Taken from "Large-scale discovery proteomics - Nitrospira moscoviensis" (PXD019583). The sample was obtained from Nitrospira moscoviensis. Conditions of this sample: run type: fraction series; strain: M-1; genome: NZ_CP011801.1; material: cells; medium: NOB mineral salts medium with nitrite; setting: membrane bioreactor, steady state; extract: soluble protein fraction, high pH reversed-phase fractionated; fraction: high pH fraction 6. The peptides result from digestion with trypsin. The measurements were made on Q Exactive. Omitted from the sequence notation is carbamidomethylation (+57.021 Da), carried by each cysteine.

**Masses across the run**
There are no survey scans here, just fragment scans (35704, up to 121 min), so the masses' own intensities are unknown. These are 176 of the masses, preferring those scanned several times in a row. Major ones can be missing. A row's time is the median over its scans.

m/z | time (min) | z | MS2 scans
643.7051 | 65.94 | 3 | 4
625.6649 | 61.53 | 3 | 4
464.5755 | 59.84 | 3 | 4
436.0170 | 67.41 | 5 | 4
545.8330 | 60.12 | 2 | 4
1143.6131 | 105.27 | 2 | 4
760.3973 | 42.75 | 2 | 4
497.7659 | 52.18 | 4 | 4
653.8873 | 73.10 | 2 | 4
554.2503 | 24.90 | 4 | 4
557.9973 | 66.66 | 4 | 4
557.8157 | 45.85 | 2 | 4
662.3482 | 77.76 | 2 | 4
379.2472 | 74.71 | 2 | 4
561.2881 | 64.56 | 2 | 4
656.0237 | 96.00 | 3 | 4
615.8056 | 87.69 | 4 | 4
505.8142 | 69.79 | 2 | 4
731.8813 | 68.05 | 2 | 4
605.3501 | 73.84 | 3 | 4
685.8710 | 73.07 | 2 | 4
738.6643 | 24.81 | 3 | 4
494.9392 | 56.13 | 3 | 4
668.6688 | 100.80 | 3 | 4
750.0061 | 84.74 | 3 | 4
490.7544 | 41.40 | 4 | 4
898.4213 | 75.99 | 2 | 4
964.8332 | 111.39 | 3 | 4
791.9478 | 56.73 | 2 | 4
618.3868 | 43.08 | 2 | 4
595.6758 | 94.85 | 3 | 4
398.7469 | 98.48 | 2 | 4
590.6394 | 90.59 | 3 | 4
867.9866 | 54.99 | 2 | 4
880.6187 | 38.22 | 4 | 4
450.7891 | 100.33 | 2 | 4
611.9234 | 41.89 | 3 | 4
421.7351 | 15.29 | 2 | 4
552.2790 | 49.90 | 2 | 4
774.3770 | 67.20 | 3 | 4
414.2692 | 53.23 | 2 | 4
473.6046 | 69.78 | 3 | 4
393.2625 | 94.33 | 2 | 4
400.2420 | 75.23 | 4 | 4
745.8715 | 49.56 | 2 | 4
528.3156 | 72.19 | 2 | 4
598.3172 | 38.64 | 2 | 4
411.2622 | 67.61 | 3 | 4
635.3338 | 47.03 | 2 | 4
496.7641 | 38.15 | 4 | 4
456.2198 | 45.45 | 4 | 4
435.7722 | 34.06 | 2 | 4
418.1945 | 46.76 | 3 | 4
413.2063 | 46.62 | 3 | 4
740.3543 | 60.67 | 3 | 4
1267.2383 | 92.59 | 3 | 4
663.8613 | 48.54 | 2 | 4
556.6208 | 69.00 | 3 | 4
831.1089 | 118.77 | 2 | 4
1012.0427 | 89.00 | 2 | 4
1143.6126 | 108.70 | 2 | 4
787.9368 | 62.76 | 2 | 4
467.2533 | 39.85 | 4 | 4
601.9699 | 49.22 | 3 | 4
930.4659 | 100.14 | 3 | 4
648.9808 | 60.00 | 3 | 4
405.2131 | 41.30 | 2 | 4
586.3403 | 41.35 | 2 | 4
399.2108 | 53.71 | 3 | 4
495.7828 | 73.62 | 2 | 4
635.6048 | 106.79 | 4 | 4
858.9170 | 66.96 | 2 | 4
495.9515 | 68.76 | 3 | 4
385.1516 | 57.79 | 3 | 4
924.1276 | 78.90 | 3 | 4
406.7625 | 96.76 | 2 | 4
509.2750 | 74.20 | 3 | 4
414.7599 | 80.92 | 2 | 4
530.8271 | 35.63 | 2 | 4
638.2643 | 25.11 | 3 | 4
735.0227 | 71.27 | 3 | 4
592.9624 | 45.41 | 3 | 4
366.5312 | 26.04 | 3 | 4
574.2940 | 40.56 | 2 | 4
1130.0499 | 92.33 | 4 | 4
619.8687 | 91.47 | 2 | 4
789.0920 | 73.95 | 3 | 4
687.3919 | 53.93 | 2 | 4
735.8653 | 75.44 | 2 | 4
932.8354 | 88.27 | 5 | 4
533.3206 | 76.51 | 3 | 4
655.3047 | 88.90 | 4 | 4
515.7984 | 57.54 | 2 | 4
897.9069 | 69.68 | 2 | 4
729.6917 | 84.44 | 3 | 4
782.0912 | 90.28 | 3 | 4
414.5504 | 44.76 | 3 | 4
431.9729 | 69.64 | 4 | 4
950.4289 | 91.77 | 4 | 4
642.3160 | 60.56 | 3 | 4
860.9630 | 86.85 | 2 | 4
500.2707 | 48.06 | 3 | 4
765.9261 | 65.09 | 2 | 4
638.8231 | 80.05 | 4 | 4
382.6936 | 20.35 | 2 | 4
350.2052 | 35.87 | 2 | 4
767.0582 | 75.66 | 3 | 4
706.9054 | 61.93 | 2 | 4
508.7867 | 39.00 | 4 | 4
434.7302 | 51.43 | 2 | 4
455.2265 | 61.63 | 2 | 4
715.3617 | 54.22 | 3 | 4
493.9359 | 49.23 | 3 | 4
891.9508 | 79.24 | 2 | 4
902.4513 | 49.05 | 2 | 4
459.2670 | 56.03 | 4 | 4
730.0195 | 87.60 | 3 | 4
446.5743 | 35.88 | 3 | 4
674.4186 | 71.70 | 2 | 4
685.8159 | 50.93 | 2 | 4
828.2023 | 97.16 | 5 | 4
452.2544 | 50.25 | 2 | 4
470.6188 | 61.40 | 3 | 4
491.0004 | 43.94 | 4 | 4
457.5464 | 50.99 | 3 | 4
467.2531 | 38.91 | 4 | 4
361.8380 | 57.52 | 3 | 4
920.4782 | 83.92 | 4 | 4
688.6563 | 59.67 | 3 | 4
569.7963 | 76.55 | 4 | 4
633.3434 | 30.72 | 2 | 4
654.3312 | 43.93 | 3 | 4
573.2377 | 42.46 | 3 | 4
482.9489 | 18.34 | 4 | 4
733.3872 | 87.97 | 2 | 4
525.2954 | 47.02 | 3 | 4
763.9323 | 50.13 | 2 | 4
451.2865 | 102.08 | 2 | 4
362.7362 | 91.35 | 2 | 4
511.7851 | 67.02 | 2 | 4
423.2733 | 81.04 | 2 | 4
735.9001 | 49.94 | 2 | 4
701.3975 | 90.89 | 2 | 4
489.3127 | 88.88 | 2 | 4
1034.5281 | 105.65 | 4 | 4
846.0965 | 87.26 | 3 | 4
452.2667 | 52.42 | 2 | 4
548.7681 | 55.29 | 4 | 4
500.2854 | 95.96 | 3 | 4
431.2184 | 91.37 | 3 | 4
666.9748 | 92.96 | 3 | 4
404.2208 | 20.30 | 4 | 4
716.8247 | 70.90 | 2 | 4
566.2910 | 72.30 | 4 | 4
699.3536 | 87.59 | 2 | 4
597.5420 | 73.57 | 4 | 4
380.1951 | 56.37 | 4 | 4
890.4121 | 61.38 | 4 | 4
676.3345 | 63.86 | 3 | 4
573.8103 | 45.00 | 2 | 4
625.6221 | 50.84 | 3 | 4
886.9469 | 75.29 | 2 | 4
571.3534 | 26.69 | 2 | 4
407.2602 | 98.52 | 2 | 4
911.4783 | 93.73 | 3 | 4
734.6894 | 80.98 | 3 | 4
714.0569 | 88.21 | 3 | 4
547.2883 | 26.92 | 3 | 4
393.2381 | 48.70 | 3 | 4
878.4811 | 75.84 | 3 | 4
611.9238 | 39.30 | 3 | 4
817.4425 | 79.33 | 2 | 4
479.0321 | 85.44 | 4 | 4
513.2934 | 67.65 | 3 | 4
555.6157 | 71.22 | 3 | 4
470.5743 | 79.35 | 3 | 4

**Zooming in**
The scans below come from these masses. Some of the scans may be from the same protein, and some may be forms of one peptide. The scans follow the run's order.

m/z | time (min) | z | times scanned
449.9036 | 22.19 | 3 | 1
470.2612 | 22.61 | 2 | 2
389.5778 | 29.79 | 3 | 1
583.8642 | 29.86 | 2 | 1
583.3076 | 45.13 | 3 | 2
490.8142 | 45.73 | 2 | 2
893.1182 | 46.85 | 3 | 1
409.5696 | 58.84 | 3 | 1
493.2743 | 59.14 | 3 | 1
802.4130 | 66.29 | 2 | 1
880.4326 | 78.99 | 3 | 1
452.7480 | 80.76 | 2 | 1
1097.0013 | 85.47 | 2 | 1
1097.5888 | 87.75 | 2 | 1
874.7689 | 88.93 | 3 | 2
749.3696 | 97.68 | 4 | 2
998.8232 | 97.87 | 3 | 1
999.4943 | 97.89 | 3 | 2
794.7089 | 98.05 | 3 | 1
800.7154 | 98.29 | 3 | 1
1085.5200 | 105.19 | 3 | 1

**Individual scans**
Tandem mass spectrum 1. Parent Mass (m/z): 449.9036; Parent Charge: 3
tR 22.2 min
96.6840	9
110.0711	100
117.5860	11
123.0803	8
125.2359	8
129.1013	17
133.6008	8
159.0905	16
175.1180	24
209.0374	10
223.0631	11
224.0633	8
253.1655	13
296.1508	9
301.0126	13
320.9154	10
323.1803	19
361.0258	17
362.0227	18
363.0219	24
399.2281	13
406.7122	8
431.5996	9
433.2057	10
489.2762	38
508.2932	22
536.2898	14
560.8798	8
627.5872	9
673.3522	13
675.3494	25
Best hit: LREHHWNISR (99%)
Protein: Nitrogen assimilation regulatory protein NtrX (ntrX, A0A0K2G9K9)
What each peak is: y1 (175.1180) | y4 (489.2762) | y5 (675.3494) | y6++ (406.7122) | b3 (399.2281) | b4 (536.2898) | b5 (673.3522) | b2-NH3 (253.1655) | a4 (508.2932) | imm. H (110.0711) | imm. W (159.0905)

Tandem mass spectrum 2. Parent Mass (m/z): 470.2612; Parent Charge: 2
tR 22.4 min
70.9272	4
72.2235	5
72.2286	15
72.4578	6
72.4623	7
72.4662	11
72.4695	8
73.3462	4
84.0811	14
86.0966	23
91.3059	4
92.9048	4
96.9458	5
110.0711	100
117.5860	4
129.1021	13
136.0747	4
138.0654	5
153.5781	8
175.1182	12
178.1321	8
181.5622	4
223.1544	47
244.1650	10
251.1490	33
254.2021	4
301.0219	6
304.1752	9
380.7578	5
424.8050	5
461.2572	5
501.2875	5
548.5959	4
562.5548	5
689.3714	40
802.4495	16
Best hit: HLAMLAGAR (90%)
Protein: Putative Helicase (NITMOv2_3343, A0A0K2GFK9)
What each peak is: y1 (175.1182) | y7 (689.3714) | y8 (802.4495) | b2 (251.1490) | b3-H2O (304.1752) | a2 (223.1544) | prec-H2O++ (461.2572) | imm. L/I (86.0966) | imm. H (110.0711)

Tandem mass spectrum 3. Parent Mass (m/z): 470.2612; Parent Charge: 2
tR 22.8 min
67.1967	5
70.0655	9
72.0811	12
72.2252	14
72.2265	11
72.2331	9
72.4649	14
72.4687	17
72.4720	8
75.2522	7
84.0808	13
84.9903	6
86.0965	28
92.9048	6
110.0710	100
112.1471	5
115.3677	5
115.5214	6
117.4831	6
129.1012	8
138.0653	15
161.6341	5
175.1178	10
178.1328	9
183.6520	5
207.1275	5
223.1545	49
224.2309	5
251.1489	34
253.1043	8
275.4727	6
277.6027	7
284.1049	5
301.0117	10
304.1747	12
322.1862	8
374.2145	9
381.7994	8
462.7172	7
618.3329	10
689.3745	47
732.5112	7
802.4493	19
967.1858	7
The same precursor as scan 2 and at about the same time. The peaks in common include that scan's b2, y1, y7 and y8.
Best hit: HLAMLAGAR (99%)
Protein: Putative Helicase (NITMOv2_3343, A0A0K2GFK9)
What each peak is: y1 (175.1178) | y4 (374.2145) | y6 (618.3329) | y7 (689.3745) | y8 (802.4493) | b2 (251.1489) | b3 (322.1862) | b3-H2O (304.1747) | a2 (223.1545) | imm. L/I (86.0965) | imm. H (110.0710)

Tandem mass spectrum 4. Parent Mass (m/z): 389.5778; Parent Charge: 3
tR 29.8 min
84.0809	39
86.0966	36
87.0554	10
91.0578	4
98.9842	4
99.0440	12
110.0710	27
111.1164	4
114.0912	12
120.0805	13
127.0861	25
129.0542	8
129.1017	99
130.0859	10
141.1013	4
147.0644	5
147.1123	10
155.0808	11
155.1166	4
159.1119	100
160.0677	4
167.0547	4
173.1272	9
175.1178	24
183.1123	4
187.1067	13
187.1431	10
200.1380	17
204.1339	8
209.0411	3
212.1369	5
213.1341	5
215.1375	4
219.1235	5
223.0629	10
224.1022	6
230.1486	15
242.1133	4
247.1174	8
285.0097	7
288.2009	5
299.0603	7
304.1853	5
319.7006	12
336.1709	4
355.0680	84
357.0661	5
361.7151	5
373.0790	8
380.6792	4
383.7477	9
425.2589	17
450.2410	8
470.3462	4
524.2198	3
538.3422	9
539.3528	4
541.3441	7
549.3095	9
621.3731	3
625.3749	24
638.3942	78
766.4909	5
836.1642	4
Best hit: SVLTKPGPVLR (99%)
Protein: Putative Response Regulator (NITMOv2_3668, A0A0K2GGH4)
What each peak is: y1 (175.1178) | y2 (288.2009) | y5 (541.3441) | y6 (638.3942) | y6++ (319.7006) | y7 (766.4909) | y7++ (383.7477) | b2 (187.1067) | y6-NH3 (621.3731) | a2 (159.1119) | imm. K-NH3 (84.0809) | imm. L/I (86.0966)

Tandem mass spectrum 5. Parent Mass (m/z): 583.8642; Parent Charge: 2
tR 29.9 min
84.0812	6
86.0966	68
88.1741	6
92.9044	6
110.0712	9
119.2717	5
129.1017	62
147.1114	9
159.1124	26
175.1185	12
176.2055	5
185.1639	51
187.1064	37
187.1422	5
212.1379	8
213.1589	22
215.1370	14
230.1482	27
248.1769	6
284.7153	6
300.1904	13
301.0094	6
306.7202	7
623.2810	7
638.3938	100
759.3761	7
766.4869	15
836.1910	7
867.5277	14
Same neutral mass as scan 4, at another charge and at about the same time. The peaks in common include scan 4's b2, y1, y6 and y7.
Best hit: SVLTKPGPVLR (99%)
Protein: Putative Response Regulator (NITMOv2_3668, A0A0K2GGH4)
What each peak is: y1 (175.1185) | y6 (638.3938) | y7 (766.4869) | y8 (867.5277) | b2 (187.1064) | b3 (300.1904) | a2 (159.1124) | int(VL-CO) (185.1639) | int(LT-CO) (187.1422) | int(TK-H2O) (212.1379) | int(VL) (213.1589) | int(LT) (215.1370) | int(TK) (230.1482) | imm. K-NH3 (84.0812) | imm. L/I (86.0966)

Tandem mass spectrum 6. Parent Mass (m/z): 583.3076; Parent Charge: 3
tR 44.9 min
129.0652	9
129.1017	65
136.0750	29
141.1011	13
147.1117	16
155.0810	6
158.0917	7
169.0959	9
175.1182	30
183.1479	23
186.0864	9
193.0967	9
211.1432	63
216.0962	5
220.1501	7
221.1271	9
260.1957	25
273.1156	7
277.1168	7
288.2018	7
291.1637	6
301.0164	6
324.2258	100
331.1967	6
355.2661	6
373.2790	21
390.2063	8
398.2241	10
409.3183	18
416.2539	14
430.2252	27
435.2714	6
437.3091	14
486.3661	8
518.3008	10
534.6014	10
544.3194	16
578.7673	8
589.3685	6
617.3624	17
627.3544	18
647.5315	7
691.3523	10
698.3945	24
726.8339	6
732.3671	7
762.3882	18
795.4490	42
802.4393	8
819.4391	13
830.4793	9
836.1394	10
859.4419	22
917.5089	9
Best hit: KFELVGQSPAM[Oxidation]QQLR (99%)
Protein: Nitrogen assimilation regulatory protein NtrX (ntrX, A0A0K2G9K9)
What each peak is: y1 (175.1182) | y2 (288.2018) | y4 (544.3194) | y5 (691.3523) | y6 (762.3882) | y7 (859.4419) | y7++ (430.2252) | b4 (518.3008) | b5 (617.3624) | b7 (802.4393) | y1-NH3 (158.0917) | y5-CH4SO (627.3544) | y6-CH4SO (698.3945) | y7-CH4SO (795.4490) | y7-CH4SO++ (398.2241) | a5 (589.3685) | int(GQS) (273.1156)

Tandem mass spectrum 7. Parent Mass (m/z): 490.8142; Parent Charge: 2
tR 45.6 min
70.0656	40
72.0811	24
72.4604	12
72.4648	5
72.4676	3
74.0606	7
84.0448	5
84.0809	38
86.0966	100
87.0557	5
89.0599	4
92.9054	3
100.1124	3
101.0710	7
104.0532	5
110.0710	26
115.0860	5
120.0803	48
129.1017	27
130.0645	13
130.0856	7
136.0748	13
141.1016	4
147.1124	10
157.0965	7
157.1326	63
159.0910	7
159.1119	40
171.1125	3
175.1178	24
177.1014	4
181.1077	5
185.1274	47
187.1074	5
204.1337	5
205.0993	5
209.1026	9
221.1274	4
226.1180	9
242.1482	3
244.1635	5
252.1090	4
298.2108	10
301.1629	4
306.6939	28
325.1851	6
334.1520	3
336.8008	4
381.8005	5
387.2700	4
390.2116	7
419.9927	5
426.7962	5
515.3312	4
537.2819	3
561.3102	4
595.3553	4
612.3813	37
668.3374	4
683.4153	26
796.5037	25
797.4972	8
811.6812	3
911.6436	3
Best hit: AIIAPQVLR (99%)
Protein: Putative Helicase (NITMOv2_3343, A0A0K2GFK9)
What each peak is: y1 (175.1178) | y3 (387.2700) | y4 (515.3312) | y5 (612.3813) | y5++ (306.6939) | y6 (683.4153) | y7 (796.5037) | b2 (185.1274) | b3 (298.2108) | y5-NH3 (595.3553) | a2 (157.1326) | int(PQ) (226.1180) | int(PQV) (325.1851) | imm. P (70.0656) | imm. V (72.0811) | imm. Q-NH3 (84.0448) | imm. L/I (86.0966) | imm. Q (101.0710)

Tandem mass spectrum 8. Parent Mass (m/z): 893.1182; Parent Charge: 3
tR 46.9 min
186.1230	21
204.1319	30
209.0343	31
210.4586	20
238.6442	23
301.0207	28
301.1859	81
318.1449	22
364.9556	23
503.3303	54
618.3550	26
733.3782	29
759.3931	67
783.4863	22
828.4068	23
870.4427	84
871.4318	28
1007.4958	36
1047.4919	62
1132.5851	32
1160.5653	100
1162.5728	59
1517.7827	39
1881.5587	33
Best hit: not identified

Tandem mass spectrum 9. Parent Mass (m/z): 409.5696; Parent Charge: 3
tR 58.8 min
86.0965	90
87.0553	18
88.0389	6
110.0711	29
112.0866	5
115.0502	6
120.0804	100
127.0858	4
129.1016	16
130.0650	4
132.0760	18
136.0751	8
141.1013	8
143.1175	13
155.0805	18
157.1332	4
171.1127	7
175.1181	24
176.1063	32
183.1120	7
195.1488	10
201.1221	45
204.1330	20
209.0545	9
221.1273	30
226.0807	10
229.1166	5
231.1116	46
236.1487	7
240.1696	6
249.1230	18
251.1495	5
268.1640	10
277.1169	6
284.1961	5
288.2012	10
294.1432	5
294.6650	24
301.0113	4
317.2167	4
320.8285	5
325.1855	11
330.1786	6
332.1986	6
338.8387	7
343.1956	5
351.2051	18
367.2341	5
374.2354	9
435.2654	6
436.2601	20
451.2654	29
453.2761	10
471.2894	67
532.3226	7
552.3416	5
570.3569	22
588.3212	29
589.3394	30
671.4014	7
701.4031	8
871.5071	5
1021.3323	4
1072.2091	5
Best hit: NQLGLLHYLR (99%)
Protein: Putative Helicase (NITMOv2_3343, A0A0K2GFK9)
What each peak is: y1 (175.1181) | y2 (288.2012) | y3 (451.2654) | y4 (588.3212) | y4++ (294.6650) | y5 (701.4031) | y5++ (351.2051) | y7 (871.5071) | y7++ (436.2601) | b2-NH3 (226.0807) | a1 (87.0553) | int(LGL) (284.1961) | imm. L/I (86.0965) | imm. H (110.0711) | imm. R-NH3 (112.0866) | imm. Y (136.0751)

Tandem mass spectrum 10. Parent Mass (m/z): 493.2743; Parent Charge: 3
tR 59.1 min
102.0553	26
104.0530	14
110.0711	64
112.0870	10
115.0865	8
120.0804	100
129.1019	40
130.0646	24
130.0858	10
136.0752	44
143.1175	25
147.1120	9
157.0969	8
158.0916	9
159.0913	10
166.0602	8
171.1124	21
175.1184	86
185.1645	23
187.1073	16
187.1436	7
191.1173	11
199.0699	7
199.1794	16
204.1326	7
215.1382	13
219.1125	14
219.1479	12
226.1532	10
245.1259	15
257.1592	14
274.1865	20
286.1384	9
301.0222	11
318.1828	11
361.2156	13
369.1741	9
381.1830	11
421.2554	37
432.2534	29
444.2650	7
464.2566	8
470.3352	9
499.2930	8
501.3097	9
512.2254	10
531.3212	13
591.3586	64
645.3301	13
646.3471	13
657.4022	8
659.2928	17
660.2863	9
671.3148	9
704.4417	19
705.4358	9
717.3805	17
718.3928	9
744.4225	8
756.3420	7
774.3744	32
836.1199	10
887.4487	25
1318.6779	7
Best hit: KPFANSELVAFVR (99%)
Protein: Putative Response Regulator (NITMOv2_3668, A0A0K2GGH4)
What each peak is: y1 (175.1184) | y2 (274.1865) | y3 (421.2554) | y5 (591.3586) | y6 (704.4417) | b2 (226.1532) | b4 (444.2650) | b6 (645.3301) | b7 (774.3744) | b8 (887.4487) | y1-NH3 (158.0916) | y2-NH3 (257.1592) | imm. E (102.0553) | imm. R-NH3 (112.0870) | imm. F (120.0804)
Likely co-fragmented peptide: HSGVMFVADVAVSR (3+, m/z 492.25): y3 (361.2156) | y4 (432.2534) | b5 (512.2254) | y5 (531.3212) | y6 (646.3471) | b6 (659.2928) | y7 (717.3805)

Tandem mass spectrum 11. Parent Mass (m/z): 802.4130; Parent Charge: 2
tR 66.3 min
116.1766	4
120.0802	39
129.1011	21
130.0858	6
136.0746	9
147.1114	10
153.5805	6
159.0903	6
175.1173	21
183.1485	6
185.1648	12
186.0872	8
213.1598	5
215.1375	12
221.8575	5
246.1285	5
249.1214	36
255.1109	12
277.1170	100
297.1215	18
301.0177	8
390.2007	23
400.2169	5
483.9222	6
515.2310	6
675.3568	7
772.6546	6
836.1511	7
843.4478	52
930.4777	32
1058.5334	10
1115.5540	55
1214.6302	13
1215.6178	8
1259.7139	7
Best hit: FELVGQSPAMQQLR (99%)
Protein: Nitrogen assimilation regulatory protein NtrX (ntrX, A0A0K2G9K9)
What each peak is: y1 (175.1173) | y5 (675.3568) | y7 (843.4478) | y8 (930.4777) | y9 (1058.5334) | y10 (1115.5540) | y11 (1214.6302) | b2 (277.1170) | b3 (390.2007) | a2 (249.1214) | int(LV-CO) (185.1648) | int(GQ) (186.0872) | int(LV) (213.1598) | imm. F (120.0802)

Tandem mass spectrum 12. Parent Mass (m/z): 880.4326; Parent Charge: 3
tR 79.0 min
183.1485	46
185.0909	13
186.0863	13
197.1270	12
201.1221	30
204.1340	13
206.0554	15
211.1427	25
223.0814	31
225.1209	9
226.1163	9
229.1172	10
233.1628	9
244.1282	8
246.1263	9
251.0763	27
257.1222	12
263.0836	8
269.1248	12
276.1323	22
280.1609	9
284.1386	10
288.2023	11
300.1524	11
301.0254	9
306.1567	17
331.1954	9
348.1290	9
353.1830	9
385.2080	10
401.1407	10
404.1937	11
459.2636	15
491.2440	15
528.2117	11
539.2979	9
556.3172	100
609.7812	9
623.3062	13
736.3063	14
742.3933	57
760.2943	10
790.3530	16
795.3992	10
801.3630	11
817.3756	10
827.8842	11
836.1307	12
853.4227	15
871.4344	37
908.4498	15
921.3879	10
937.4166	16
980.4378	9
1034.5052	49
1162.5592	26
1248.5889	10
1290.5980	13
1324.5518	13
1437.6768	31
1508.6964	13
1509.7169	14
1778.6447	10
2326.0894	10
Best hit: IKEVSPEAM[Oxidation]TVFQQYEWPGNIR as its M+1 isotope (90%)
Protein: Nitrogen assimilation regulatory protein NtrX (ntrX, A0A0K2G9K9)
What each peak is: y2 (288.2023) | y4 (459.2636) | y5 (556.3172) | y6 (742.3933) | y7 (871.4344) | y8 (1034.5052) | y9 (1162.5592) | y10 (1290.5980) | y11 (1437.6768) | y5-NH3 (539.2979) | y7-H2O (853.4227)

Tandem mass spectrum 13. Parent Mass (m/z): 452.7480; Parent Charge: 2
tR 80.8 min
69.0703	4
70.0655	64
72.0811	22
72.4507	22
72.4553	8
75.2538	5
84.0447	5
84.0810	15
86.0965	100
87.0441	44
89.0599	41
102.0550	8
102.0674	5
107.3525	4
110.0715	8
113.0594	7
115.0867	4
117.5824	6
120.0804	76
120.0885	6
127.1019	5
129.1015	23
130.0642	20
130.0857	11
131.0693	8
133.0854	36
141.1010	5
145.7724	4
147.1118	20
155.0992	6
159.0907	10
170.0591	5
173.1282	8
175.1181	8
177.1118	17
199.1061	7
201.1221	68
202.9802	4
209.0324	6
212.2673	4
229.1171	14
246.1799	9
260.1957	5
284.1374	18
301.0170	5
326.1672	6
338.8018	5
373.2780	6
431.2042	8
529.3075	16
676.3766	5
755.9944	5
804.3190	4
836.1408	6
Best hit: DLFPWVK (90%)
Protein: Beta protein (NITMOv2_4359, A0A0K2GIG1)
What each peak is: y1 (147.1118) | y2 (246.1799) | y4 (529.3075) | y5 (676.3766) | b2 (229.1171) | y1-H2O (129.1015) | y1-NH3 (130.0857) | a2 (201.1221) | int(PW) (284.1374) | int(FPW) (431.2042) | imm. P (70.0655) | imm. V (72.0811) | imm. K-NH3 (84.0810) | imm. L/I (86.0965) | imm. F (120.0804) | imm. W (159.0907)

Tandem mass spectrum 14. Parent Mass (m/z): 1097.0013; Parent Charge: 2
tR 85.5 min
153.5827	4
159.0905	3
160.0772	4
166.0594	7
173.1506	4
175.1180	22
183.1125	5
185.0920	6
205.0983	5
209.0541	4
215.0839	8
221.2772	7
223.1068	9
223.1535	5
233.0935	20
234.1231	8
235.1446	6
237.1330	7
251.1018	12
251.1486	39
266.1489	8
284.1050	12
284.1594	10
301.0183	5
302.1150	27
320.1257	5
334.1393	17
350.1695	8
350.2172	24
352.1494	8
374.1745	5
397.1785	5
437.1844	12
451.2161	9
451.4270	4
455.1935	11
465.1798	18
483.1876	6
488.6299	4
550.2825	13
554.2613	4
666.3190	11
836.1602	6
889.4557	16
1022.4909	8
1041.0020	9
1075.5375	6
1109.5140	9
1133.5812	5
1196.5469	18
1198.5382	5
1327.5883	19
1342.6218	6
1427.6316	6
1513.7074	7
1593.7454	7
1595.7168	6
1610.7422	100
Best hit: MTSYVPSVMSSLNEQTFDR as its M+1 isotope (99%)
Protein: Putative Heat shock protein Hsp20 (NITMOv2_0607, A0A0K2G7W0)
What each peak is: y1 (175.1180) | y5 (666.3190) | y8 (1022.4909) | y9 (1109.5140) | y10 (1196.5469) | y11 (1327.5883) | y14 (1610.7422) | b2 (233.0935) | b3 (320.1257) | b4 (483.1876) | b2-H2O (215.0839) | b3-H2O (302.1150) | b4-H2O (465.1798) | a2 (205.0983) | a4 (455.1935) | int(PS) (185.0920) | int(SY-CO) (223.1068) | int(SY) (251.1018) | int(VPS-H2O) (266.1489) | int(VPS) (284.1594) | int(TSY-H2O) (334.1393) | int(SYV) (350.1695) | int(TSY) (352.1494) | int(TSYV) (451.2161)

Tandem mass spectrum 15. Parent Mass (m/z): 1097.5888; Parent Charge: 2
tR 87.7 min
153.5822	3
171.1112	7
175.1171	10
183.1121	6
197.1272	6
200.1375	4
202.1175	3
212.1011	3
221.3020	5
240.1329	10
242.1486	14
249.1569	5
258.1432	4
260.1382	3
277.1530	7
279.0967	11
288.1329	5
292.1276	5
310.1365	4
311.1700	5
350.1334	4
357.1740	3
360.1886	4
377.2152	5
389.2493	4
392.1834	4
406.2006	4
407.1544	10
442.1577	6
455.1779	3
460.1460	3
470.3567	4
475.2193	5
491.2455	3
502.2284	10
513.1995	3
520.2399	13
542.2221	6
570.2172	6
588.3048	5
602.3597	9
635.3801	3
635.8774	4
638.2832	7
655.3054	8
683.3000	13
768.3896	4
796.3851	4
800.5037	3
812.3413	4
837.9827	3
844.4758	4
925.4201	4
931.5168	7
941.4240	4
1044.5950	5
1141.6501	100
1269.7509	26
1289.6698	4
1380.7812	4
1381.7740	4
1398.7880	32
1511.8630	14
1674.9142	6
Best hit: LGAYDYIEKPLSLENVTLR (99%)
Protein: Nitrogen assimilation regulatory protein NtrX (ntrX, A0A0K2G9K9)
What each peak is: y1 (175.1171) | y3 (389.2493) | y5 (602.3597) | y7 (844.4758) | y8 (931.5168) | y9 (1044.5950) | y10 (1141.6501) | y11 (1269.7509) | y11++ (635.3801) | y12 (1398.7880) | y13 (1511.8630) | y14 (1674.9142) | y14++ (837.9827) | b2 (171.1112) | b3 (242.1486) | b5 (520.2399) | b6 (683.3000) | b7 (796.3851) | b8 (925.4201) | y12-H2O (1380.7812) | y12-NH3 (1381.7740) | b5-H2O (502.2284) | a6 (655.3054) | a7 (768.3896) | int(EK-H2O) (240.1329) | int(YI-CO) (249.1569) | int(EK) (258.1432) | int(YI) (277.1530) | int(YD) (279.0967) | int(GAY) (292.1276) | int(AYD) (350.1334) | int(LEN) (357.1740) | int(GAYD) (407.1544) | int(YDY) (442.1577) | y11++ M+1 (635.8774)

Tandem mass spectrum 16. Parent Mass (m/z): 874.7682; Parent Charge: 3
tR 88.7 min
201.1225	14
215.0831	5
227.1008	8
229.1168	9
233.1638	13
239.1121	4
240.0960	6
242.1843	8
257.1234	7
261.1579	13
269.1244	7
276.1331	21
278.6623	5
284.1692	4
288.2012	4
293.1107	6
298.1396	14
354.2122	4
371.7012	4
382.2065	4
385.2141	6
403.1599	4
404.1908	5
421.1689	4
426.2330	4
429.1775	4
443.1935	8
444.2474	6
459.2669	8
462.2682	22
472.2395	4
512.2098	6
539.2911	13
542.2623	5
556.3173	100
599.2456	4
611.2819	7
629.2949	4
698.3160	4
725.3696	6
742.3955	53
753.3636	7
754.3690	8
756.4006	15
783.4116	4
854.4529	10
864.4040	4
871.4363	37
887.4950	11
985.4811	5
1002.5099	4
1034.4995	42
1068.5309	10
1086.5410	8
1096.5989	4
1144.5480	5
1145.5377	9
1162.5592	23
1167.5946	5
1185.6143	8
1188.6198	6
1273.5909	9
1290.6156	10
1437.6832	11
Best hit: IKEVSPEAMTVFQQYEWPGNIR (99%)
Protein: Nitrogen assimilation regulatory protein NtrX (ntrX, A0A0K2G9K9)
What each peak is: y2 (288.2012) | y4 (459.2669) | y5 (556.3173) | y5++ (278.6623) | y6 (742.3955) | y6++ (371.7012) | y7 (871.4363) | y8 (1034.4995) | y9 (1162.5592) | y10 (1290.6156) | y11 (1437.6832) | b2 (242.1843) | b8 (854.4529) | b10 (1086.5410) | b11 (1185.6143) | y3-NH3 (385.2141) | y5-NH3 (539.2911) | y6-NH3 (725.3696) | y9-H2O (1144.5480) | y9-NH3 (1145.5377) | y10-NH3 (1273.5909) | b10-H2O (1068.5309) | b11-H2O (1167.5946) | int(TV) (201.1225) | int(PE) (227.1008) | int(EV) (229.1168) | int(QQ) (257.1234) | int(PGN) (269.1244) | int(FQ) (276.1331) | int(YE) (293.1107) | int(PEA) (298.1396) | int(PGNI) (382.2065) | int(QYE-H2O) (403.1599) | int(FQQ) (404.1908) | int(QYE) (421.1689) | int(PEAM) (429.1775) | int(PEAMTV) (629.2949)

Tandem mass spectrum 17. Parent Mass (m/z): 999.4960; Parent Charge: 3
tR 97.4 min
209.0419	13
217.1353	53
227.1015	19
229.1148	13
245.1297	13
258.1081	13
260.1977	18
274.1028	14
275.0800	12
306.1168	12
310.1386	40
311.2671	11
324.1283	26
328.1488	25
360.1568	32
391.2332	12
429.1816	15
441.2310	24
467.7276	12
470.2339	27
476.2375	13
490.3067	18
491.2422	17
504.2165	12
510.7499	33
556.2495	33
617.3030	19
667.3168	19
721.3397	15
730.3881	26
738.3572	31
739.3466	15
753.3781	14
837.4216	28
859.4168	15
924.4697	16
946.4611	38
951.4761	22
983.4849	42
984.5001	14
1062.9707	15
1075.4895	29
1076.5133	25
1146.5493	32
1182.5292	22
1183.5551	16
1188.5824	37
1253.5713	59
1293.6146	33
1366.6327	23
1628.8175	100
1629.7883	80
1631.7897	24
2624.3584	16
Best hit: ADHPFVAVNCAAIPETLIESELFGHEK as its M+2 isotope (99%)
Protein: Nitrogen assimilation regulatory protein NtrX (ntrX, A0A0K2G9K9)
What each peak is: y4 (470.2339) | y5 (617.3030) | y6 (730.3881) | y7 (859.4168) | y8 (946.4611) | y9 (1075.4895) | y10 (1188.5824) | y14 (1628.8175) | b3 (324.1283) | b6 (667.3168) | b7 (738.3572) | b8 (837.4216) | b9 (951.4761) | b9++ (476.2375) | b10++ (556.2495) | b11 (1182.5292) | b12 (1253.5713) | b13 (1366.6327) | b3-H2O (306.1168) | b9-NH3++ (467.7276) | int(PE) (227.1015) | int(PF) (245.1297) | int(NC) (275.0800) | int(PET-H2O) (310.1386) | int(PET) (328.1488) | int(IPET) (441.2310)

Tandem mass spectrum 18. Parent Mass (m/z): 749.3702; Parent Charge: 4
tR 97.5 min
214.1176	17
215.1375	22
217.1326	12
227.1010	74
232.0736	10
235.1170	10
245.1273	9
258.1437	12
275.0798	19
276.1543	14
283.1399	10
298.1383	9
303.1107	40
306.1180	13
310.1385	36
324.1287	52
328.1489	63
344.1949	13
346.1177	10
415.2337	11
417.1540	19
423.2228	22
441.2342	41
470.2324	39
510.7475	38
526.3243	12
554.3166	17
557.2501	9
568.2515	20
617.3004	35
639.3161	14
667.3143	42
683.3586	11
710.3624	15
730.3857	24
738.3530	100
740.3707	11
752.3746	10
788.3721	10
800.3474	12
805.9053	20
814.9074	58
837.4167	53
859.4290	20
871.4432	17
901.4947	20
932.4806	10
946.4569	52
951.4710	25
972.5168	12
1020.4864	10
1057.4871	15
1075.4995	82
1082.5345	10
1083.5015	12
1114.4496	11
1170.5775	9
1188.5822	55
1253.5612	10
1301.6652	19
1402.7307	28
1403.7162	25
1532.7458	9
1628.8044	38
Best hit: ADHPFVAVNCAAIPETLIESELFGHEK (99%)
Protein: Nitrogen assimilation regulatory protein NtrX (ntrX, A0A0K2G9K9)
What each peak is: y2 (276.1543) | y4 (470.2324) | y5 (617.3004) | y6 (730.3857) | y7 (859.4290) | y8 (946.4569) | y9 (1075.4995) | y10 (1188.5822) | y11 (1301.6652) | y14 (1628.8044) | y14++ (814.9074) | y15++ (871.4432) | b3 (324.1287) | b5 (568.2515) | b6 (667.3143) | b7 (738.3530) | b8 (837.4167) | b9 (951.4710) | b12 (1253.5612) | y2-H2O (258.1437) | y9-H2O (1057.4871) | y10-H2O (1170.5775) | y14-H2O++ (805.9053) | b3-H2O (306.1180) | a7 (710.3624) | int(VN) (214.1176) | int(TL) (215.1375) | int(PF-CO) (217.1326) | int(PE) (227.1010) | int(CA) (232.0736) | int(HP) (235.1170) | int(PF) (245.1273) | int(NC) (275.0798) | int(CAA) (303.1107) | int(PET-H2O) (310.1385) | int(PET) (328.1489) | int(PFV) (344.1949) | int(NCA) (346.1177) | int(PFVA) (415.2337) | int(NCAA) (417.1540) | int(IPET) (441.2342) | int(PETLI) (554.3166) | int(PETLIE) (683.3586)

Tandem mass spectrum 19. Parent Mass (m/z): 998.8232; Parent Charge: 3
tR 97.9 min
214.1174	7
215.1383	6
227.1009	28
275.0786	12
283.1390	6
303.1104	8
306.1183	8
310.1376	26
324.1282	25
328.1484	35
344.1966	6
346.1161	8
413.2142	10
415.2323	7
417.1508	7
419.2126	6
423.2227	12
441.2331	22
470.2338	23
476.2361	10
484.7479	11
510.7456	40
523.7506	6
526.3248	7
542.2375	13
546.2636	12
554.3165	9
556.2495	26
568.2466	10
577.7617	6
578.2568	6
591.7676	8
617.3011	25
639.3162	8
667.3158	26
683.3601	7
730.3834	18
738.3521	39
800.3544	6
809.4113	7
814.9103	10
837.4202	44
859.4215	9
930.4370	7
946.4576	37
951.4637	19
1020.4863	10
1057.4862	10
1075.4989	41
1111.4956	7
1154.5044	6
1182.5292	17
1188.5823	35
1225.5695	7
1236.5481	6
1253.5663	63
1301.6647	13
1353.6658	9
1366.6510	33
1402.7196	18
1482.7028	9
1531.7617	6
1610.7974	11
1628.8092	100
The same neutral mass as scan 18, at another charge and at about the same time. Recurring here: that scan's y6, y7, y8, y9, y10, y11, y14 and y14++.
Best hit: ADHPFVAVNCAAIPETLIESELFGHEK (99%)
Protein: Nitrogen assimilation regulatory protein NtrX (ntrX, A0A0K2G9K9)
What each peak is: y3 (413.2142) | y4 (470.2338) | y5 (617.3011) | y6 (730.3834) | y7 (859.4215) | y8 (946.4576) | y9 (1075.4989) | y10 (1188.5823) | y11 (1301.6647) | y12 (1402.7196) | y13 (1531.7617) | y14 (1628.8092) | y14++ (814.9103) | b3 (324.1282) | b5 (568.2466) | b6 (667.3158) | b7 (738.3521) | b8 (837.4202) | b8++ (419.2126) | b9 (951.4637) | b9++ (476.2361) | b10 (1111.4956) | b10++ (556.2495) | b11 (1182.5292) | b11++ (591.7676) | b12 (1253.5663) | b13 (1366.6510) | y9-H2O (1057.4862) | y14-H2O (1610.7974) | b3-H2O (306.1183) | b12-NH3 (1236.5481) | a12 (1225.5695) | int(VN) (214.1174) | int(TL) (215.1383) | int(PE) (227.1009) | int(NC) (275.0786) | int(CAA) (303.1104) | int(PET-H2O) (310.1376) | int(PET) (328.1484) | int(PFV) (344.1966) | int(NCA) (346.1161) | int(PFVA) (415.2323) | int(NCAA) (417.1508) | int(IPET) (441.2331) | int(PETLI) (554.3165) | int(PETLIE) (683.3601)

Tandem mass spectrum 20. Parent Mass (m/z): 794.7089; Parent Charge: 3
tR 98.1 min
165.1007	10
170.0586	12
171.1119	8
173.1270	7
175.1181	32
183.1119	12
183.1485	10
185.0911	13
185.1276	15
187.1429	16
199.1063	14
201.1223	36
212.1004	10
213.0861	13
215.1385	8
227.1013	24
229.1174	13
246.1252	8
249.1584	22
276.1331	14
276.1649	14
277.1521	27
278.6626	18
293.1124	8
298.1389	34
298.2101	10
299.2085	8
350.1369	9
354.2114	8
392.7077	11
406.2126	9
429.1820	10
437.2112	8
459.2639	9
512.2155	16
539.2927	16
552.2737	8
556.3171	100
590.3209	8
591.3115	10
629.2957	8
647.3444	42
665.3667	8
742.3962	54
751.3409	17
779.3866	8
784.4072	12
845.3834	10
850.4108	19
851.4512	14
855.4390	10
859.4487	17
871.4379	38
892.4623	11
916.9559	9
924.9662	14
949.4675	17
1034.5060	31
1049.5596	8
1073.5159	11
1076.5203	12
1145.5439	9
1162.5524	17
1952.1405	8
Best hit: EVSPEAMTVFQQYEWPGNIR as its M+1 isotope (90%)
Protein: Nitrogen assimilation regulatory protein NtrX (ntrX, A0A0K2G9K9)
What each peak is: y1 (175.1181) | y4 (459.2639) | y5 (556.3171) | y5++ (278.6626) | y6 (742.3962) | y7 (871.4379) | y8 (1034.5060) | y9 (1162.5524) | b2 (229.1174) | y5-NH3 (539.2927) | b3-H2O (298.1389) | a2 (201.1223) | int(SP) (185.0911) | int(PE-CO) (199.1063) | int(PE) (227.1013) | int(FQ) (276.1331) | int(YE) (293.1124) | int(PEAMTV) (629.2957)

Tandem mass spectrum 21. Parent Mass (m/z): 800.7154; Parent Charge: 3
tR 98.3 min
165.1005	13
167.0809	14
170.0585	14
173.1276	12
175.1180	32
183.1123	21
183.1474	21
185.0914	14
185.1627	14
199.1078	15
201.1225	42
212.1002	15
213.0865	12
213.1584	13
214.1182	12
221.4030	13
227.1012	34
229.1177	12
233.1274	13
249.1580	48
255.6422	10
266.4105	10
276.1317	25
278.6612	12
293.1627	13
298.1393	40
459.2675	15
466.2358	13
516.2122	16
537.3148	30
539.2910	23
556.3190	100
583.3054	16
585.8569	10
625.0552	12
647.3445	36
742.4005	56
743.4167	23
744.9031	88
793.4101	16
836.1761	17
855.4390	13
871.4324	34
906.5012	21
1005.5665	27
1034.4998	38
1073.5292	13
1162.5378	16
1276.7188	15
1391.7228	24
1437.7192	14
Best hit: EVSPEAM[Oxidation]TVFQQYEWPGNIR as its M+3 isotope (90%)
Protein: Nitrogen assimilation regulatory protein NtrX (ntrX, A0A0K2G9K9)
What each peak is: y1 (175.1180) | y4 (459.2675) | y5 (556.3190) | y5++ (278.6612) | y6 (742.4005) | y7 (871.4324) | y8 (1034.4998) | b2 (229.1177) | y5-NH3 (539.2910) | b3-H2O (298.1393) | a2 (201.1225)

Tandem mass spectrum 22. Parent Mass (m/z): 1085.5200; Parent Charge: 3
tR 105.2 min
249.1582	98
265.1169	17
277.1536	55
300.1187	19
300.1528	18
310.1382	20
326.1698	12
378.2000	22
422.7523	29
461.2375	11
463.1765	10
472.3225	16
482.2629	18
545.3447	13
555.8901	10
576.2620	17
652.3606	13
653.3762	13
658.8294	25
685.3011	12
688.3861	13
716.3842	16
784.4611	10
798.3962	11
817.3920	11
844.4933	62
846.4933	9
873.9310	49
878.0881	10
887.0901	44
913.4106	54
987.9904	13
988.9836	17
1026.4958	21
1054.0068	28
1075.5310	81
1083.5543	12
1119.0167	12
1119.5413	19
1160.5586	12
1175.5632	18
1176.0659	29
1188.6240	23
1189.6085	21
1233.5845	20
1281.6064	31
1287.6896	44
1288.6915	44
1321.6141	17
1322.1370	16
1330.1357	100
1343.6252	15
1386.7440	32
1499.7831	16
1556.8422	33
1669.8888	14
Best hit: LYTTDPPDLMMLDIWMPEMDGLETLRR as its M+2 isotope (90%)
Protein: Nitrogen assimilation regulatory protein NtrX (ntrX, A0A0K2G9K9)
What each peak is: y4 (545.3447) | y7 (844.4933) | y7++ (422.7523) | y11++ (658.8294) | y13++ (817.3920) | y14++ (873.9310) | y16++ (987.9904) | y18++ (1119.0167) | y19++ (1175.5632) | y21++ (1281.6064) | y22++ (1330.1357) | b2 (277.1536) | b3 (378.2000) | y22-NH3++ (1321.6141) | b4-H2O (461.2375) | b5-H2O (576.2620) | a2 (249.1582) | int(YT) (265.1169) | int(GLE) (300.1528) | int(DPP) (310.1382) | int(PDL) (326.1698) | int(PPDLMM) (685.3011) | y19++ M+1 (1176.0659)

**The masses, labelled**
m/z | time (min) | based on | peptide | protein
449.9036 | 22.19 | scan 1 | LREHHWNISR | ntrX
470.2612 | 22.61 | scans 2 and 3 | HLAMLAGAR | Putative Helicase (A0A0K2GFK9)
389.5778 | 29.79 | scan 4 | SVLTKPGPVLR | Putative Response Regulator (A0A0K2GGH4)
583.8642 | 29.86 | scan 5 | SVLTKPGPVLR | Putative Response Regulator (A0A0K2GGH4)
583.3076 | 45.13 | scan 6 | KFELVGQSPAM[Oxidation]QQLR | ntrX
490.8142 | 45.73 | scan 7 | AIIAPQVLR | Putative Helicase (A0A0K2GFK9)
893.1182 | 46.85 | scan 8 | unknown | -
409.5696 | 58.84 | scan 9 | NQLGLLHYLR | Putative Helicase (A0A0K2GFK9)
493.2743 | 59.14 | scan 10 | KPFANSELVAFVR | Putative Response Regulator (A0A0K2GGH4)
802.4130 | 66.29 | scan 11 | FELVGQSPAMQQLR | ntrX
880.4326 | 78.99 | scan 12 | IKEVSPEAM[Oxidation]TVFQQYEWPGNIR as its M+1 isotope | ntrX
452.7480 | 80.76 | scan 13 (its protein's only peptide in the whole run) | DLFPWVK | Beta protein (A0A0K2GIG1) (rests on one peptide)
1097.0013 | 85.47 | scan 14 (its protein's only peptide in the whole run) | MTSYVPSVMSSLNEQTFDR as its M+1 isotope | Putative Heat shock protein Hsp20 (A0A0K2G7W0) (rests on one peptide)
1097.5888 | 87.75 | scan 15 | LGAYDYIEKPLSLENVTLR | ntrX
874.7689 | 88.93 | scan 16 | IKEVSPEAMTVFQQYEWPGNIR | ntrX
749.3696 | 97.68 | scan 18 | ADHPFVAVNCAAIPETLIESELFGHEK | ntrX
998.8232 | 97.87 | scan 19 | ADHPFVAVNCAAIPETLIESELFGHEK | ntrX
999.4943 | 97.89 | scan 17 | ADHPFVAVNCAAIPETLIESELFGHEK as its M+2 isotope | ntrX
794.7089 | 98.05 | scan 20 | EVSPEAMTVFQQYEWPGNIR as its M+1 isotope | ntrX
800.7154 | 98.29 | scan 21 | EVSPEAM[Oxidation]TVFQQYEWPGNIR as its M+3 isotope | ntrX
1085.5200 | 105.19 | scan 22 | LYTTDPPDLMMLDIWMPEMDGLETLRR as its M+2 isotope | ntrX

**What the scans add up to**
- Scans 1, 6, 11, 12, 15, 16, 17, 18, 19, 20, 21 and 22: 8 peptides of Nitrogen assimilation regulatory protein NtrX (ntrX, A0A0K2G9K9). These scans cover residues 41-67, 95-113, 137-151, 188-214, 337-358 and 428-437 of its 464 residues.
- Scans 2, 3, 7 and 9: 3 peptides of Putative Helicase (NITMOv2_3343, A0A0K2GFK9). These scans cover residues 183-191, 818-826 and 879-888 of its 1244 residues.
- Scans 4, 5 and 10: 2 peptides of Putative Response Regulator (NITMOv2_3668, A0A0K2GGH4). These scans cover residues 129-152 of its 167 residues.